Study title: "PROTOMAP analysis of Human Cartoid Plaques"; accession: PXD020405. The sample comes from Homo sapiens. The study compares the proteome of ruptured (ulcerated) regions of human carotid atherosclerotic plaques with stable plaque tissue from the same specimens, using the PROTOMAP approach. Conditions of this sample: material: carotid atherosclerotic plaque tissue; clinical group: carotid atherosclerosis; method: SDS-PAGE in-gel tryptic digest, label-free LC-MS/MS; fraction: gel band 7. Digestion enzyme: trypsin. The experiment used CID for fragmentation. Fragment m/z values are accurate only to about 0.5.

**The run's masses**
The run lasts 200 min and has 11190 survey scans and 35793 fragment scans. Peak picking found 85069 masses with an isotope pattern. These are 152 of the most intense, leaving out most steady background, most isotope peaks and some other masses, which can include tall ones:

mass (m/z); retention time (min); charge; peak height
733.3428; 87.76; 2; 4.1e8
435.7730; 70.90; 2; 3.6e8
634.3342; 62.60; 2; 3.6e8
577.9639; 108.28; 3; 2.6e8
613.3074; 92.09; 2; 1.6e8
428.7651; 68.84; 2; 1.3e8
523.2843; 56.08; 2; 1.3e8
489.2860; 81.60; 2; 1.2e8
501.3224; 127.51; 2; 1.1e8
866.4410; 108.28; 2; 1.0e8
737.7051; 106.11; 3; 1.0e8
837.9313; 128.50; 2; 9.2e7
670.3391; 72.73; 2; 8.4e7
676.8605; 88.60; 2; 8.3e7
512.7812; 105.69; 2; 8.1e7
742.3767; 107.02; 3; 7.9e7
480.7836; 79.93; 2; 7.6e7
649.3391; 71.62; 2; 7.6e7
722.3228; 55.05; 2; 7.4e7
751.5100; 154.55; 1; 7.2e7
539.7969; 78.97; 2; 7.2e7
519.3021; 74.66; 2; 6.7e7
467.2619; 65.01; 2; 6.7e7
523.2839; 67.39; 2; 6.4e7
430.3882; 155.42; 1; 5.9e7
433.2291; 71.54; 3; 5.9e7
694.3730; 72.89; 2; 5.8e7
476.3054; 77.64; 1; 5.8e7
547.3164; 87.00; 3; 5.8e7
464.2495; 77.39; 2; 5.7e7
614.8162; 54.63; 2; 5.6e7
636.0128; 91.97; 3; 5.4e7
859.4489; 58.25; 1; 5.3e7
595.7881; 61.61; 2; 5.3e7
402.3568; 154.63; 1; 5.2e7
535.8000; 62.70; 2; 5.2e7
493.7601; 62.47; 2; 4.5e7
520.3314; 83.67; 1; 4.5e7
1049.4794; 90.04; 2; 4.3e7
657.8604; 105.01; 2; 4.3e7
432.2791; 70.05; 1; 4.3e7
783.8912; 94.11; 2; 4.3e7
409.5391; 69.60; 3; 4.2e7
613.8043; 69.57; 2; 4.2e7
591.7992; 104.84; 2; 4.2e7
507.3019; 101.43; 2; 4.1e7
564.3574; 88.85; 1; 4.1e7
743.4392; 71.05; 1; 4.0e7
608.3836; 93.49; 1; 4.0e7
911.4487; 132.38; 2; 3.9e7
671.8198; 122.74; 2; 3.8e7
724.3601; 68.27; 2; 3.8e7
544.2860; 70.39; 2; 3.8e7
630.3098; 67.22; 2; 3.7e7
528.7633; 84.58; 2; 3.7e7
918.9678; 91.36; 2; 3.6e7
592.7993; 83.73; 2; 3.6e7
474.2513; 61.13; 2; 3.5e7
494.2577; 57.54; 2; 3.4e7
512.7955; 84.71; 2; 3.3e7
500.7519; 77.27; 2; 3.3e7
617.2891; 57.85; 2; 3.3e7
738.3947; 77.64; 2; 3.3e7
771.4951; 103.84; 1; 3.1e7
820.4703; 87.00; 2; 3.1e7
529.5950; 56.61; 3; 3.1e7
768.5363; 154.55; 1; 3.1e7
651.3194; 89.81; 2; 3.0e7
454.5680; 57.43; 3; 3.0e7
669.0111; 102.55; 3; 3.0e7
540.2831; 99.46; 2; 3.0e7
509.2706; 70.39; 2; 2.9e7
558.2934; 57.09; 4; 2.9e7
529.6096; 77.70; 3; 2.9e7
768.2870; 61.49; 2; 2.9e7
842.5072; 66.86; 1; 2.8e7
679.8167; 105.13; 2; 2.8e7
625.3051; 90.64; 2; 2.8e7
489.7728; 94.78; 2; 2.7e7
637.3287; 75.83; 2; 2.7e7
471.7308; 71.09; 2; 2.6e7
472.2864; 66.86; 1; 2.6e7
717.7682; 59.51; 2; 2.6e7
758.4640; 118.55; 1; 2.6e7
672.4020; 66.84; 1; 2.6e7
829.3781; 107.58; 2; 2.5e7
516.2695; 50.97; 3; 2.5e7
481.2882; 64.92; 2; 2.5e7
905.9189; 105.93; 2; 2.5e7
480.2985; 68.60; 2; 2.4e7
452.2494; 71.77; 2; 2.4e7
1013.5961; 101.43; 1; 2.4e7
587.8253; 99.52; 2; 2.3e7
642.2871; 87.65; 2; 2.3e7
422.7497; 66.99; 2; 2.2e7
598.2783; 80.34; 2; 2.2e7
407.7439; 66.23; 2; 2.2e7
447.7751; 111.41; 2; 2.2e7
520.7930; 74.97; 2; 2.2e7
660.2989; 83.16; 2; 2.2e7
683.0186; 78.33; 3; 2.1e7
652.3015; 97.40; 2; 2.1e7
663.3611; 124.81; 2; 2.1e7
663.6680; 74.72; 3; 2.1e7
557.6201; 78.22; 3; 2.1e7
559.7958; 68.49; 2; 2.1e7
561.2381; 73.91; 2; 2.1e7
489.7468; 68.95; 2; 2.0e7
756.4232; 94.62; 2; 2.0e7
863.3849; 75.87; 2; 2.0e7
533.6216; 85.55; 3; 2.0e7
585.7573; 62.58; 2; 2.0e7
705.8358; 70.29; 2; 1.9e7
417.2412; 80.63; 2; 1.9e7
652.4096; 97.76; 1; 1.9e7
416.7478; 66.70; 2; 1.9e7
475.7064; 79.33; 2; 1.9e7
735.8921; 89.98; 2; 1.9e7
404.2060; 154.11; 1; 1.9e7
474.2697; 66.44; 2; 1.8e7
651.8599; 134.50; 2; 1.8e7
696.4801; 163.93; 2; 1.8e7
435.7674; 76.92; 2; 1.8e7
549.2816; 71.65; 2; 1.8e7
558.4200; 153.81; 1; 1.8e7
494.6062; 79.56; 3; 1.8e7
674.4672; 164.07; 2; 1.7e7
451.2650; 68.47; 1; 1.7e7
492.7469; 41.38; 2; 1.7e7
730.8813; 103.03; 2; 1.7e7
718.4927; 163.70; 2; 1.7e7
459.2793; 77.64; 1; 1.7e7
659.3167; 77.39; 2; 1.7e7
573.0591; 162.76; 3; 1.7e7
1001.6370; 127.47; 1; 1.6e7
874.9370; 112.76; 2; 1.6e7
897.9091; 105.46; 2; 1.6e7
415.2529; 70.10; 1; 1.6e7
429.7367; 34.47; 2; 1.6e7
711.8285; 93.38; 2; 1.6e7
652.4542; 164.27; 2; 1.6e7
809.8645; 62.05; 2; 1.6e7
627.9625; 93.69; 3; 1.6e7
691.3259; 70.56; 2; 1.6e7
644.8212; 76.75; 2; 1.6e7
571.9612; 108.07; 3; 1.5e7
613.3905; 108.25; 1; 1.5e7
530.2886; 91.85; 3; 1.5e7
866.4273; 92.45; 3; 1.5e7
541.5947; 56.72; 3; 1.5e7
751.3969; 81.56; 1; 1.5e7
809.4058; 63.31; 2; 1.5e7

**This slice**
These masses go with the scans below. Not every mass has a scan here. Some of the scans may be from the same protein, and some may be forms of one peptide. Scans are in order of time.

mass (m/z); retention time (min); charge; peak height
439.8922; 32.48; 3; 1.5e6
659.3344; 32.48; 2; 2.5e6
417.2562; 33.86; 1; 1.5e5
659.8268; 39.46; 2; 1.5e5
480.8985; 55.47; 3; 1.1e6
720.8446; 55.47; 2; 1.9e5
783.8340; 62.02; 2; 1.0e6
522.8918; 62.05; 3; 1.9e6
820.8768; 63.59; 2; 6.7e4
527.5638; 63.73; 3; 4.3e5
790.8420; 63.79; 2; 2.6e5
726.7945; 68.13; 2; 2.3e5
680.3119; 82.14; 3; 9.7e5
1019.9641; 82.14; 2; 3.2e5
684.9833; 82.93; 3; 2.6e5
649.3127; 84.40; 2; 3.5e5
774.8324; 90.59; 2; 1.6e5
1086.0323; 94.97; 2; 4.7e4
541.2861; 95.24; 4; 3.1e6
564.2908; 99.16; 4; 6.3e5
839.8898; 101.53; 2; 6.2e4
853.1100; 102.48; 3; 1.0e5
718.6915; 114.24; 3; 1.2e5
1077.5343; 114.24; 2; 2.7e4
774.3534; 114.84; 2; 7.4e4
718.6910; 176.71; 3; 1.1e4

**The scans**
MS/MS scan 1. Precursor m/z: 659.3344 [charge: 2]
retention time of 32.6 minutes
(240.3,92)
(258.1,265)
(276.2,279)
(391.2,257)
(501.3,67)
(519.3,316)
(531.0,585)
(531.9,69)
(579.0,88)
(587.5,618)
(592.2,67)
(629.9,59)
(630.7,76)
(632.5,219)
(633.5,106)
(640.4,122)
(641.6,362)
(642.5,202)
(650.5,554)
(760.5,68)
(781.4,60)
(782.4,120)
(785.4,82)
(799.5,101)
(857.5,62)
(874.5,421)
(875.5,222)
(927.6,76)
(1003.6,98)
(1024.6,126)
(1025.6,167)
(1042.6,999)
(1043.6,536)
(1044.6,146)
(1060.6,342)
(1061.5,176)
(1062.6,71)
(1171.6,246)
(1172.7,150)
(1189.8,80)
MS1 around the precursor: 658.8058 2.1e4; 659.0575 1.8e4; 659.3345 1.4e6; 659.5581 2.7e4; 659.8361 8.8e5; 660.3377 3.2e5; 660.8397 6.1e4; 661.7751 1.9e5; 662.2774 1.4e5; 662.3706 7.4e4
Best hit: GSIGENQIKDEK - confident
From: Isoform 4 of Caldesmon (CALD1, Q05682-4)
Identified fragments: 240.3 b3-H2O; 258.1 b3; 276.2 y2; 391.2 y3; 501.3 y4-H2O; 519.3 y4; 531.0 y9 2+; 587.5 y10 2+; 630.7 y11 2+; 632.5 y5; 633.5 y5 isotope; 650.5 precursor-H2O 2+; 760.5 y6; 781.4 b8-H2O; 782.4 b8-NH3; 799.5 b8; 857.5 y7-NH3; 874.5 y7; 875.5 y7 isotope; 927.6 b9; 1003.6 y8; 1024.6 b10-H2O; 1025.6 b10-NH3; 1042.6 b10; 1043.6 b10 isotope; 1060.6 y9; 1061.5 y9 isotope; 1171.6 b11; 1172.7 b11 isotope

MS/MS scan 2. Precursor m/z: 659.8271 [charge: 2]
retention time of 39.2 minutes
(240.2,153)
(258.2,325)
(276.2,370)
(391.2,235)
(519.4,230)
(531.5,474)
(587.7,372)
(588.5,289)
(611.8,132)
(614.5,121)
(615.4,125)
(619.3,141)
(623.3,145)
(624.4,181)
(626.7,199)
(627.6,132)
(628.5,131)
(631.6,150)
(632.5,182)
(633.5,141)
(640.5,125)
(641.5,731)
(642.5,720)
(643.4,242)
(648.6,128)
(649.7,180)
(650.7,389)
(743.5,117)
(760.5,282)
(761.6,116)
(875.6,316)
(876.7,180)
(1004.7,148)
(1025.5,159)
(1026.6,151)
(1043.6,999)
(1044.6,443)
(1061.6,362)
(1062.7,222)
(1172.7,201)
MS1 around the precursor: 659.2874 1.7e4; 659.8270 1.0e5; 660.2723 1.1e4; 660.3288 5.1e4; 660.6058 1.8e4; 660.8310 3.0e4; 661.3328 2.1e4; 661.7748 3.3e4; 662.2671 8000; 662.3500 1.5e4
Compared with scan 1, this peptide measures about 0.99 Da heavier. The peaks in common include that scan's b3, y2, y3, y4, y5, y6 and y10 2+.
Best hit: GSIGEN(+0.98)QIKDEK - likely; or GSIGENQ(+0.98)IKDEK - unlikely
From: Isoform 4 of Caldesmon (CALD1, Q05682-4)
Identified fragments (top candidate): 240.2 b3-H2O; 258.2 b3; 276.2 y2; 391.2 y3; 519.4 y4; 531.5 y9 2+; 587.7 y10 2+; 614.5 y5-H2O; 615.4 y5-NH3; 631.6 y11 2+; 632.5 y5; 650.7 precursor-H2O 2+; 743.5 y6-NH3; 760.5 y6; 761.6 y6 isotope; 875.6 y7; 876.7 y7 isotope; 1004.7 y8; 1025.5 b10-H2O; 1043.6 b10; 1044.6 b10 isotope; 1061.6 y9; 1062.7 y9 isotope; 1172.7 b11

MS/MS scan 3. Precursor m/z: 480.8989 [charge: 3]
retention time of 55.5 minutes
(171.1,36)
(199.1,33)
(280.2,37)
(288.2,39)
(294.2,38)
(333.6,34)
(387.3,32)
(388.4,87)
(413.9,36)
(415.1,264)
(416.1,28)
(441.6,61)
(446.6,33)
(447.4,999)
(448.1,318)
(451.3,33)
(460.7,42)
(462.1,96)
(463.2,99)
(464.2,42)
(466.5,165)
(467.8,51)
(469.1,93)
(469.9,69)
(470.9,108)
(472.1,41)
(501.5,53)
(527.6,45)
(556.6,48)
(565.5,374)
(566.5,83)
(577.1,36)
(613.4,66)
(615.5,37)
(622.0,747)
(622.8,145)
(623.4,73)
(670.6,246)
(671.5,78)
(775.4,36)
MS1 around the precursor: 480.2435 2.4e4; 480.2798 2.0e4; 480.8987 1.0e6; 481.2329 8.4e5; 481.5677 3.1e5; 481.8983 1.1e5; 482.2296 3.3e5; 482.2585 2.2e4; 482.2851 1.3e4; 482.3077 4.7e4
Best hit: TPLC(+57.02)GHC(+57.02)NNVIR - confident
From: LIM domain-binding protein 3 (LDB3, O75112)
Identified fragments: 171.1 a2; 199.1 b2; 288.2 y2; 294.2 b3-H2O; 387.3 y3; 388.4 y6 2+; 413.9 b7 2+; 415.1 y10 3+; 447.4 y11 3+; 462.1 b8-NH3 2+ or b8-H2O 2+; 470.9 b8 2+; 501.5 y4; 565.5 y9 2+; 577.1 b10 2+; 615.5 y5; 622.0 y10 2+; 670.6 y11 2+; 775.4 y6

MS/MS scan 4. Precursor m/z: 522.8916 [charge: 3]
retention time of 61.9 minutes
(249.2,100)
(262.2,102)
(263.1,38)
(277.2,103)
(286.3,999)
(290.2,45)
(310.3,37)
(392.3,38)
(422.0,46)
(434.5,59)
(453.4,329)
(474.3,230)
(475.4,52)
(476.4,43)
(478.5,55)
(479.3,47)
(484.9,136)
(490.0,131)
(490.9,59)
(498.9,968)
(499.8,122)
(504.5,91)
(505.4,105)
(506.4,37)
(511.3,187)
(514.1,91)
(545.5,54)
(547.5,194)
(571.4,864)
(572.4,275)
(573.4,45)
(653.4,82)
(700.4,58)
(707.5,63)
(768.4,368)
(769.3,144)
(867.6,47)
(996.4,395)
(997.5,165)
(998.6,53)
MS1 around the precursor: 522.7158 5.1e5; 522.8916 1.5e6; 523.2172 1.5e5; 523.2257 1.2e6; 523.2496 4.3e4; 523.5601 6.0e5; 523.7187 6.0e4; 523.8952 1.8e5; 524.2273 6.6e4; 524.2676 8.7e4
Best hit: KYWNDC(+57.02)EPPDSR - confident
From: Histidine-rich glycoprotein (HRG, P04196)
Identified fragments: 262.2 y2; 286.3 y5 2+; 434.5 b6 2+; 474.3 y4; 475.4 y4 isotope; 490.0 b7-H2O 2+; 498.9 b7 2+; 545.5 y9 2+; 547.5 b8 2+; 571.4 y5; 572.4 y5 isotope; 653.4 b10 2+; 700.4 y6; 707.5 b5; 996.4 b7; 997.5 b7 isotope

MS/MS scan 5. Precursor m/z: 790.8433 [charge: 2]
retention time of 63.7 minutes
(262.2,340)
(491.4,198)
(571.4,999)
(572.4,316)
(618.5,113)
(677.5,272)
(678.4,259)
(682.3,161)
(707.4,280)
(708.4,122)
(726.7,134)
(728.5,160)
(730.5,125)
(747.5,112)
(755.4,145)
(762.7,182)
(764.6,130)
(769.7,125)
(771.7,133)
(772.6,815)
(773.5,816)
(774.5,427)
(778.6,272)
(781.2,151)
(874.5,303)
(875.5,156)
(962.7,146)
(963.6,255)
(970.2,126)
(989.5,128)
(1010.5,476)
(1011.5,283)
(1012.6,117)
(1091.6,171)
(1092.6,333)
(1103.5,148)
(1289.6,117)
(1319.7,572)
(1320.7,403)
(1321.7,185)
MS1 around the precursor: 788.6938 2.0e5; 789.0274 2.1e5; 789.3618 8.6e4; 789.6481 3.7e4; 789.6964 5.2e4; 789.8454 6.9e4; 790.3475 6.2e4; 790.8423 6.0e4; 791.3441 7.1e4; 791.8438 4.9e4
Best hit: unknown

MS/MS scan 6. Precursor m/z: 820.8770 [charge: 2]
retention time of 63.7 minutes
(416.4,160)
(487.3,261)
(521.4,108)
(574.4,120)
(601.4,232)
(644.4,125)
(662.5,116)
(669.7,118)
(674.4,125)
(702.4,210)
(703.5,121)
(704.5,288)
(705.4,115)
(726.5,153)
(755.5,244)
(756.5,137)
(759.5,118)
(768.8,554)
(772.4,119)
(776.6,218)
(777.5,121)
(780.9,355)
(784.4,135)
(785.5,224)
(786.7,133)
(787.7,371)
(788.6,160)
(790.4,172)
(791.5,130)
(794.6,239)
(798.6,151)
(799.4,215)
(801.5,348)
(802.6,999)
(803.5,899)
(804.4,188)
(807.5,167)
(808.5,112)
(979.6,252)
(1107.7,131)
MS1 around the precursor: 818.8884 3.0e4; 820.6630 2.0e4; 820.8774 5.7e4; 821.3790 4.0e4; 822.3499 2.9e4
Best hit: ESTTDQYNTNALQR - confident
From: Angiopoietin-1 (ANGPT1, Q15389)
Identified fragments: 416.4 y3; 487.3 y4; 601.4 y5; 662.5 y11 2+ or b6; 702.4 y6; 703.5 y6 isotope; 799.4 y7-NH3; 979.6 y8; 1107.7 y9

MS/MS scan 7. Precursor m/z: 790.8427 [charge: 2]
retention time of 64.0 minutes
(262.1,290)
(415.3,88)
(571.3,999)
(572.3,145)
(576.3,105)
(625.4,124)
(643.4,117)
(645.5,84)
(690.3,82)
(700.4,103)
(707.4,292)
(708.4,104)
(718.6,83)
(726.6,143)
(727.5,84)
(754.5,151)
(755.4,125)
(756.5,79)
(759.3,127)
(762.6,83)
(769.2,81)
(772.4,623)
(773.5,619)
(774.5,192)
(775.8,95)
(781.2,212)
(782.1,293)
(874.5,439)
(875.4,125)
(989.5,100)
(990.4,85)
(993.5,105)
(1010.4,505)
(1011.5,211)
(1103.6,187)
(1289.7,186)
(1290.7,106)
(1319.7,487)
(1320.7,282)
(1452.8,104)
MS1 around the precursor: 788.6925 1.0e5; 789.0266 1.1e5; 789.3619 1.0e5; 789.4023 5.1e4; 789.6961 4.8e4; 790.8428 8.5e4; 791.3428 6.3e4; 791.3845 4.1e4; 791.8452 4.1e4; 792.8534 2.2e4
Relative to scan 4, the neutral mass is about 14.02 Da heavier. Shared peaks include scan 4's b5, y2 and y5. Shifted by that mass: that scan's b7 to 1010.4.
Best hit: KYWNDC(+57.02)E(+14.02)PPDSR - probable
From: Histidine-rich glycoprotein (HRG, P04196)
Identified fragments: 262.1 y2; 571.3 y5; 572.3 y5 isotope; 645.5 y10 2+; 690.3 b5-NH3; 707.4 b5; 708.4 b5 isotope; 782.1 precursor-H2O 2+; 874.5 y7; 875.4 y7 isotope; 989.5 y8; 993.5 b7-NH3; 1010.4 b7; 1011.5 b7 isotope; 1103.6 y9; 1289.7 y10; 1290.7 y10 isotope; 1319.7 b10; 1320.7 b10 isotope; 1452.8 y11

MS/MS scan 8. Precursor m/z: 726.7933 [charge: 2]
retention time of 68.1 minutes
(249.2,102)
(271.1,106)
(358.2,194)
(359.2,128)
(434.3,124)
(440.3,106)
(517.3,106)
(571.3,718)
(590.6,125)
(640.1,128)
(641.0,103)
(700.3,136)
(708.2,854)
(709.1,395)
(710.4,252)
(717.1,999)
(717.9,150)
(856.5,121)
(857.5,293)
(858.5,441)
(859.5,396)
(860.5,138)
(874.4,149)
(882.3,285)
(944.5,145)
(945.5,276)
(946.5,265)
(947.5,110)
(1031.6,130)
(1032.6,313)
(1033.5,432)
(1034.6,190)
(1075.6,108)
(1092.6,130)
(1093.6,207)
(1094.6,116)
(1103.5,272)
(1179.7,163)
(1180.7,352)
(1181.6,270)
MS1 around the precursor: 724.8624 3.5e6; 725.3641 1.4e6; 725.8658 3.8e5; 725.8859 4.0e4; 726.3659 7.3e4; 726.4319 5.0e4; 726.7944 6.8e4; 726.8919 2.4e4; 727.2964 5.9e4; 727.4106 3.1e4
Best hit: YWNDC(+71.04)EPPDSR - possible
From: Histidine-rich glycoprotein (HRG, P04196), if the peptide is right
Identified fragments: 571.3 y5; 700.3 y6; 874.4 y7; 882.3 b6; 1103.5 y9

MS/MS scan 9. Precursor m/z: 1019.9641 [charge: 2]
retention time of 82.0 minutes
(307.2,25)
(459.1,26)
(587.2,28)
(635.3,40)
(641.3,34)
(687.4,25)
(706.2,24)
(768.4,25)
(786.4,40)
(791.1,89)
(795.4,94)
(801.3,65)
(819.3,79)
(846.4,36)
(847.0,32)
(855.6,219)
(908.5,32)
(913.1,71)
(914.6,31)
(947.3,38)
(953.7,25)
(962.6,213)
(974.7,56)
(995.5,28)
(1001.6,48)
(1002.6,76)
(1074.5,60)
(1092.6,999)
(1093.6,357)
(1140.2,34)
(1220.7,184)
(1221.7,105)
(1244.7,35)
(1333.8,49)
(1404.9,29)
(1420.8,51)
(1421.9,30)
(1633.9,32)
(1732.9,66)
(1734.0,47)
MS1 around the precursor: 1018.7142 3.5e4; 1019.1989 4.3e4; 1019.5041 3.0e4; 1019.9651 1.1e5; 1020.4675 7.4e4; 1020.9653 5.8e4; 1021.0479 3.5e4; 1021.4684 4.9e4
Best hit: DVDEC(+57.02)SLKPSIC(+57.02)GTAVC(+57.02)K - confident
From: Vitamin K-dependent protein S (PROS1, P07225)
Identified fragments: 307.2 y2; 459.1 b4; 635.3 y6; 706.2 b6; 791.1 y14 2+; 795.4 y7; 801.3 b7-H2O; 819.3 b7; 855.6 y15 2+; 908.5 y8; 913.1 y16 2+; 962.6 y17 2+; 995.5 y9; 1074.5 y10-H2O; 1092.6 y10; 1093.6 y10 isotope; 1220.7 y11; 1221.7 y11 isotope; 1244.7 b11; 1333.8 y12; 1404.9 b12; 1420.8 y13; 1421.9 y13 isotope; 1633.9 b15; 1732.9 b16; 1734.0 b16 isotope

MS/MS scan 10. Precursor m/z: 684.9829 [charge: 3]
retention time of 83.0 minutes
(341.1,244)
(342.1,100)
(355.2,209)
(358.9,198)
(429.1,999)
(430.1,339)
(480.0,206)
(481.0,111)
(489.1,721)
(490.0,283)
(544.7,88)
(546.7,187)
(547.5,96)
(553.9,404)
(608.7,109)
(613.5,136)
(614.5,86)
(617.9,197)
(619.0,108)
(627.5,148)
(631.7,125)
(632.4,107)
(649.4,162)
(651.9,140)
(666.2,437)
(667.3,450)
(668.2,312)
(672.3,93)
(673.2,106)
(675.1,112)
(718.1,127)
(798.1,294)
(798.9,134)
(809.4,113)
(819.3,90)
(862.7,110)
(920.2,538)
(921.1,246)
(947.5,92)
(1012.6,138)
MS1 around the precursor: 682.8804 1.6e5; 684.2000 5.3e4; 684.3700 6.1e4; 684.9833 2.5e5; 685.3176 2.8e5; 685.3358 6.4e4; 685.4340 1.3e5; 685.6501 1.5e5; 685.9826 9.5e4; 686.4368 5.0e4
Best hit: DVDEC(+57.02)SLKPSIC(+57.02)GTAVC(+71.04)K - unlikely
From: Vitamin K-dependent protein S (PROS1, P07225), if the peptide is right
Identified fragments: 553.9 y10 2+; 617.9 y11 2+; 632.4 y6-NH3; 649.4 y6; 718.1 y13 2+; 798.1 y14 2+; 809.4 y7; 819.3 b7; 862.7 y15 2+; 920.2 y16 2+; 947.5 b8

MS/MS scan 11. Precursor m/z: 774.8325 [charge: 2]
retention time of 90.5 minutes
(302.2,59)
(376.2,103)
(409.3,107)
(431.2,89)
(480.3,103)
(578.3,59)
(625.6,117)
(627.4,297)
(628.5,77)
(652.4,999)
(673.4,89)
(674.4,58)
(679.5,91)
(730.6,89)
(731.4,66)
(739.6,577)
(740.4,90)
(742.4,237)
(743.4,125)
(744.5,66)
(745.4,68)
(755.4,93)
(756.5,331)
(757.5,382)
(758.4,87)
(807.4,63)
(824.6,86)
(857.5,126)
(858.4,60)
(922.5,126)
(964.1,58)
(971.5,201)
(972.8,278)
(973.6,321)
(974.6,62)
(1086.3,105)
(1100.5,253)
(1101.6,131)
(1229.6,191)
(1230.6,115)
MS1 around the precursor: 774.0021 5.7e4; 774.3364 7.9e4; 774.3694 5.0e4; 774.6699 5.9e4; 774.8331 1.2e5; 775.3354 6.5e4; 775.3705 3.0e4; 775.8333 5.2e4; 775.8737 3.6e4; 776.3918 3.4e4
Best hit: (+27.99)-YKEENDDFASFR - probable
From: Histidine-rich glycoprotein (HRG, P04196)
Identified fragments: 302.2 b2-H2O; 409.3 y3; 431.2 b3-H2O; 480.3 y4; 578.3 b4; 627.4 y5; 628.5 y5 isotope; 679.5 y11 2+; 742.4 y6; 743.4 y6 isotope; 807.4 b6; 857.5 y7; 858.4 y7 isotope; 922.5 b7; 971.5 y8; 1100.5 y9; 1101.6 y9 isotope; 1229.6 y10; 1230.6 y10 isotope

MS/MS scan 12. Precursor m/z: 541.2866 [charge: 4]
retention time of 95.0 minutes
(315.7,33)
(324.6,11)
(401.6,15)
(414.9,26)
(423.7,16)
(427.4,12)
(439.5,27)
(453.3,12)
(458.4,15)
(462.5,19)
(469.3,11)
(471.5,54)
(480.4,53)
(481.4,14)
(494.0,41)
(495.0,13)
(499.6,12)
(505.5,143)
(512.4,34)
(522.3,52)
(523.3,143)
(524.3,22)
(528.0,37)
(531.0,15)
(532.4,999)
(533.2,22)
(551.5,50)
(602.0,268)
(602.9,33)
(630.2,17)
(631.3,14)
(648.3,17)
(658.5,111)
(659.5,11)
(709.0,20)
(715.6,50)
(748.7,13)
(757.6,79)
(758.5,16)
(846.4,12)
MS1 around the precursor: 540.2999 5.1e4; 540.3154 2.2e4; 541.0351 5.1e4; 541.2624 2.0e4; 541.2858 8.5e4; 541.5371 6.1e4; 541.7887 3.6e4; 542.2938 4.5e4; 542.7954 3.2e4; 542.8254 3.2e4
Best hit: AVFSILNTGGFLGTFADYIR - probable; or QKEFDPTITDASLSLPSRR isolated at M+1 - unlikely
From: Mas-related G-protein coupled receptor member F (MRGPRF, Q96AM1)
Identified fragments (top candidate): 602.0 y10 2+ or b12-H2O 2+; 658.5 y12 2+

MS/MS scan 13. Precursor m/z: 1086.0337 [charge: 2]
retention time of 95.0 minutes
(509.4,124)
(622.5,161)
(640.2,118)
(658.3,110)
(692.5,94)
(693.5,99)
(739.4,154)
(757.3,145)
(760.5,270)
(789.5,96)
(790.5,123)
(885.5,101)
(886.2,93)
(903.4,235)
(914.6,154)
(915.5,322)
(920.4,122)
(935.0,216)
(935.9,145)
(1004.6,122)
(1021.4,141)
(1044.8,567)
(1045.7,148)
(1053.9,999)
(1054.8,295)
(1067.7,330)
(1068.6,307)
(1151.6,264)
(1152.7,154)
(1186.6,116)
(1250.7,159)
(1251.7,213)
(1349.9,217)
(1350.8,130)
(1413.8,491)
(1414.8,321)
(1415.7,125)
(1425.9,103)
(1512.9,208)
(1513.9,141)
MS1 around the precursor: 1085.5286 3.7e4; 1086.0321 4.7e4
Best hit: EGDVGSLVYVM(+15.99)EDGKVEVTK isolated at M+1 - probable
From: cGMP-dependent protein kinase 1 (PRKG1, Q13976)
Identified fragments: 658.3 b7; 739.4 b8-H2O; 757.3 b8 or y13 2+; 760.5 y7; 885.5 y16 2+; 920.4 b9; 935.0 y17 2+; 1004.6 y9; 1151.6 y10; 1152.7 y10 isotope; 1250.7 y11; 1413.8 y12; 1414.8 y12 isotope; 1512.9 y13; 1513.9 y13 isotope

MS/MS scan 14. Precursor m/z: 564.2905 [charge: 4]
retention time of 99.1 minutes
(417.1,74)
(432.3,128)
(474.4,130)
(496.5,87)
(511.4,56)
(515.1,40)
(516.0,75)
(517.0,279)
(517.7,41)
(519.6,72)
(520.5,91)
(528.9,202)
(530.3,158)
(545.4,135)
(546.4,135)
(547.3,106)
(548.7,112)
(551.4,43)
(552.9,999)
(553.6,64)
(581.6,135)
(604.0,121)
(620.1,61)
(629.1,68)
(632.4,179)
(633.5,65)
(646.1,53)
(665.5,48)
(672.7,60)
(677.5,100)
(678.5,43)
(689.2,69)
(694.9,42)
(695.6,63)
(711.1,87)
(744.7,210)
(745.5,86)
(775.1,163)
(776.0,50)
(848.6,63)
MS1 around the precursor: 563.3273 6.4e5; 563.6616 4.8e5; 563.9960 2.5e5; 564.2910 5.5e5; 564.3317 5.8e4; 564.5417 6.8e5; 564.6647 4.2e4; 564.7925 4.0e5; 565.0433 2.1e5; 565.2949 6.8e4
Best hit: DGDINGIFTINPYSGVITTQK isolated at M+1 - possible
From: Protocadherin Fat 3 (FAT3, Q8TDW7), if the peptide is right
Identified fragments: 711.1 b13 2+ or y13 2+

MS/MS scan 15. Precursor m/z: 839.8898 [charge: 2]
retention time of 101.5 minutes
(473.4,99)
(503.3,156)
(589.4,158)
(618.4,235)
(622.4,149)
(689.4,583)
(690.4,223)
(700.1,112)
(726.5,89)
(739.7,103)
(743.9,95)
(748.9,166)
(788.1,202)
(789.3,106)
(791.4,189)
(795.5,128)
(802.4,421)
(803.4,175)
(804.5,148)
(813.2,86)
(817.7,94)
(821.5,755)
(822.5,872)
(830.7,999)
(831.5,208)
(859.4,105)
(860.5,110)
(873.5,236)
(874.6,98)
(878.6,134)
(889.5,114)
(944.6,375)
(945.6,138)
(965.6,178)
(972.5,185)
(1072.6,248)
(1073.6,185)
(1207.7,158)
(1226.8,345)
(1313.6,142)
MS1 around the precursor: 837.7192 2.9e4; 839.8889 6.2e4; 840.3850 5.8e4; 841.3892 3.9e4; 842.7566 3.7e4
Best hit: QC(+57.02)SSLQ(+0.98)TAIADAEQR - possible; or Q(+0.98)C(+57.02)SSLQTAIADAEQR - unlikely
From: Keratin, type II cytoskeletal 75 (KRT75, O95678) (or a close relative), a common contaminant
Identified fragments (top candidate): 503.3 y4; 618.4 y5; 689.4 y6; 690.4 y6 isotope; 802.4 y7; 803.4 y7 isotope; 830.7 precursor-H2O 2+; 859.4 b8-H2O; 873.5 y8; 874.6 y8 isotope; 972.5 b9-H2O

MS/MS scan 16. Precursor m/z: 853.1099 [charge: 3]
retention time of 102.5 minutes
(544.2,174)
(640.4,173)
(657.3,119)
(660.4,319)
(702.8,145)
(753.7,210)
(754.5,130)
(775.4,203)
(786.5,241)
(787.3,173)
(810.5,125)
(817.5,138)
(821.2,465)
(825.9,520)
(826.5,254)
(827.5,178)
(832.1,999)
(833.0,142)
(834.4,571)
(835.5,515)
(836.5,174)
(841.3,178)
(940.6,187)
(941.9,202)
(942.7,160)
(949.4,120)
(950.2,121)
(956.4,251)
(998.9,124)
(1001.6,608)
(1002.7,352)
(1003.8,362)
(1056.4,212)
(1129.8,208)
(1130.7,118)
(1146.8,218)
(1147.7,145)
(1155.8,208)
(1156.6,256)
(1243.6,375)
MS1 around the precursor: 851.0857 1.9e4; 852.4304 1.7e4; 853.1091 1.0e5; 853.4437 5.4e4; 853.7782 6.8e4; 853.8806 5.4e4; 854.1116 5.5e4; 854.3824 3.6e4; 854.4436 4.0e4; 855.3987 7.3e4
Best hit: EAVM(+15.99)DINKPGPLFKPEN(+0.98)GLLETK - probable
From: Vitamin K-dependent protein S (PROS1, P07225)
Identified fragments: 544.2 b5-H2O; 657.3 b6-H2O; 660.4 y6; 753.7 y20 3+; 775.4 y7; 810.5 y22 3+; 821.2 y15 2+; 940.6 b17-H2O 2+; 949.4 b17 2+; 998.9 y18 2+; 1001.6 y9; 1002.7 y9 isotope; 1056.4 y19 2+; 1129.8 y10 or y20 2+; 1146.8 b21-H2O 2+; 1155.8 b21 2+

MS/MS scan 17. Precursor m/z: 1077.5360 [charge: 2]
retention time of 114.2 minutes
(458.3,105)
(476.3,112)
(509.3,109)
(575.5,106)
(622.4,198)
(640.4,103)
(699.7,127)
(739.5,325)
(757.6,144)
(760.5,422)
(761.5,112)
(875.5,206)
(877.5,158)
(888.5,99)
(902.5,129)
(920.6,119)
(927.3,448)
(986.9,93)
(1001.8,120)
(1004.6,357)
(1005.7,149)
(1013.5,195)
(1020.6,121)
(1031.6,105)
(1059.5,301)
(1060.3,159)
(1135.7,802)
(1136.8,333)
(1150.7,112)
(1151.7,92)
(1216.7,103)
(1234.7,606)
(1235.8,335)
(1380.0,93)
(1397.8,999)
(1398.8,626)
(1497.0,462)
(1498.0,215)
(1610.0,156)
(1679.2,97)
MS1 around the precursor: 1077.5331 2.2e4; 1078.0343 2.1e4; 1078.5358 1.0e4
Best hit: EGDVGSLVYVMEDGKVEVTK - confident
From: cGMP-dependent protein kinase 1 (PRKG1, Q13976)
Identified fragments: 458.3 b5; 476.3 y4; 575.5 y5; 640.4 b7-H2O; 699.7 y12 2+; 739.5 b8-H2O; 757.6 b8; 760.5 y7; 761.5 y7 isotope; 875.5 y8; 877.5 y16 2+; 902.5 b9-H2O; 920.6 b9; 927.3 y17 2+; 1001.8 b10-H2O; 1004.6 y9; 1005.7 y9 isotope; 1135.7 y10; 1136.8 y10 isotope; 1150.7 b11; 1151.7 b11 isotope; 1216.7 y11-H2O; 1234.7 y11; 1235.8 y11 isotope; 1397.8 y12; 1398.8 y12 isotope; 1497.0 y13; 1498.0 y13 isotope; 1610.0 y14

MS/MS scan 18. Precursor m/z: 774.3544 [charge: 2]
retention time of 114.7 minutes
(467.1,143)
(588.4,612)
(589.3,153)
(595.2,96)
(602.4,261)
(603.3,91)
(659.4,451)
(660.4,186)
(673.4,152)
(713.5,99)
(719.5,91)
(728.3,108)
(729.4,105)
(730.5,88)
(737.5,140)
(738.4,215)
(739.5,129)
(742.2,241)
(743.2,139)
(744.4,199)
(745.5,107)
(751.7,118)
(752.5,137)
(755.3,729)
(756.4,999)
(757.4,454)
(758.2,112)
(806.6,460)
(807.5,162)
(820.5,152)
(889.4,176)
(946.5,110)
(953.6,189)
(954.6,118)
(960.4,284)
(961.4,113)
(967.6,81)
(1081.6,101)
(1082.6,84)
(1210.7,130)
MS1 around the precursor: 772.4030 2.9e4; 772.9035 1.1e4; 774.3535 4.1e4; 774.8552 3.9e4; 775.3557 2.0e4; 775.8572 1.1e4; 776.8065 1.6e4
Best hit: C(+71.04)YEQFFAPLC(+57.02)AK - likely
From: LIM domain-binding protein 3 (LDB3, O75112), if the peptide is right
Identified fragments: 467.1 b3; 588.4 y5; 589.3 y5 isotope; 595.2 b4; 659.4 y6; 660.4 y6 isotope; 742.2 b5; 743.2 b5 isotope; 806.6 y7; 807.5 y7 isotope; 889.4 b6; 953.6 y8; 954.6 y8 isotope; 960.4 b7; 961.4 b7 isotope; 1081.6 y9; 1082.6 y9 isotope; 1210.7 y10

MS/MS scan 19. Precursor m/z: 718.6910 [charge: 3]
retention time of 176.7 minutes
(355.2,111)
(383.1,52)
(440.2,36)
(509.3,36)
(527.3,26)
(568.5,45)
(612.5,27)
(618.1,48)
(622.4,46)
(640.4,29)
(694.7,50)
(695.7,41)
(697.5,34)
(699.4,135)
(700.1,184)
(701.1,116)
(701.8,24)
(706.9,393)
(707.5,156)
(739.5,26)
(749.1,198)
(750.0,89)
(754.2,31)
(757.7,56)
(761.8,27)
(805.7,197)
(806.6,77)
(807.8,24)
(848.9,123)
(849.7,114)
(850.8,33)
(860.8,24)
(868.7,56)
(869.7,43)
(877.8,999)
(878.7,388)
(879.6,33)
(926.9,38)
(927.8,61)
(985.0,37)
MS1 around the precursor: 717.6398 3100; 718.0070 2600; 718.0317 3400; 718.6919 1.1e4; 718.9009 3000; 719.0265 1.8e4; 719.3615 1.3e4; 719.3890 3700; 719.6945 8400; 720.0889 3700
Same neutral mass as scan 17, at another charge, but 63 min later. The peaks in common include scan 17's y12 2+, y16 2+ and y17 2+.
Best hit: EGDVGSLVYVMEDGKVEVTK - probable
From: cGMP-dependent protein kinase 1 (PRKG1, Q13976)
Identified fragments: 383.1 b4-H2O; 440.2 b5-H2O; 527.3 b6-H2O; 568.5 y10 2+; 699.4 y12 2+; 749.1 y13 2+; 805.7 y14 2+; 848.9 y15 2+; 877.8 y16 2+; 926.9 y17 2+

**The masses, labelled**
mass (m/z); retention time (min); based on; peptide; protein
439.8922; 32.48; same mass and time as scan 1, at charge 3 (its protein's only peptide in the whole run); GSIGENQIKDEK; CALD1 (rests on one peptide)
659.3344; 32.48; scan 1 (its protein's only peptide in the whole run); GSIGENQIKDEK; CALD1 (rests on one peptide)
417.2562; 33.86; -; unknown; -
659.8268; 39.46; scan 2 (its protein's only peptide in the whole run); GSIGEN(+0.98)QIKDEK (site uncertain); CALD1 (rests on one peptide)
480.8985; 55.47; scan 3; TPLC(+57.02)GHC(+57.02)NNVIR; LDB3
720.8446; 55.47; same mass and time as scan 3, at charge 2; TPLC(+57.02)GHC(+57.02)NNVIR; LDB3
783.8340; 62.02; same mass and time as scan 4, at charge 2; KYWNDC(+57.02)EPPDSR; HRG
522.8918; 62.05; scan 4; KYWNDC(+57.02)EPPDSR; HRG
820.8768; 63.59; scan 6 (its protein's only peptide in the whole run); ESTTDQYNTNALQR; ANGPT1 (rests on one peptide)
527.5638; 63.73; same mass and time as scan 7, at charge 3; KYWNDC(+57.02)E(+14.02)PPDSR; HRG
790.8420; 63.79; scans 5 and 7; KYWNDC(+57.02)E(+14.02)PPDSR; HRG
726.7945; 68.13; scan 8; YWNDC(+71.04)EPPDSR (only a guess); HRG, if the peptide is right
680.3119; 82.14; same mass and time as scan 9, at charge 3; DVDEC(+57.02)SLKPSIC(+57.02)GTAVC(+57.02)K; PROS1
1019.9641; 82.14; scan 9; DVDEC(+57.02)SLKPSIC(+57.02)GTAVC(+57.02)K; PROS1
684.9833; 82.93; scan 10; DVDEC(+57.02)SLKPSIC(+57.02)GTAVC(+71.04)K (only a guess); PROS1, if the peptide is right
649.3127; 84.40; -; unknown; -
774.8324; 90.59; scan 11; (+27.99)-YKEENDDFASFR; HRG
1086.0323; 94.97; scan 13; EGDVGSLVYVM(+15.99)EDGKVEVTK isolated at M+1; PRKG1
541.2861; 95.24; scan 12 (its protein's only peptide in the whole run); AVFSILNTGGFLGTFADYIR; MRGPRF (rests on one peptide)
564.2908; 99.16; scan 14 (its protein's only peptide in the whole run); DGDINGIFTINPYSGVITTQK isolated at M+1 (uncertain); FAT3, if the peptide is right (rests on one peptide)
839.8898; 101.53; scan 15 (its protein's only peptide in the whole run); QC(+57.02)SSLQ(+0.98)TAIADAEQR (site uncertain); KRT75 (or a close relative), a contaminant (rests on one peptide)
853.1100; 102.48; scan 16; EAVM(+15.99)DINKPGPLFKPEN(+0.98)GLLETK; PROS1
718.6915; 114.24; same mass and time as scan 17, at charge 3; EGDVGSLVYVMEDGKVEVTK; PRKG1
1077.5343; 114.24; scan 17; EGDVGSLVYVMEDGKVEVTK; PRKG1
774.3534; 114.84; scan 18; C(+71.04)YEQFFAPLC(+57.02)AK (uncertain); LDB3, if the peptide is right
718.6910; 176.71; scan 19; EGDVGSLVYVMEDGKVEVTK; PRKG1

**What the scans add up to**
- Scans 4, 7 and 11: 2 peptides of Histidine-rich glycoprotein (HRG, P04196). These scans cover residues 84-95 and 165-176 of its 525 residues. Scan 8 may belong here too.
- Scans 9 and 16: 2 peptides of Vitamin K-dependent protein S (PROS1, P07225). These scans cover residues 201-218 and 402-424 of its 676 residues. Scan 10 may belong here too.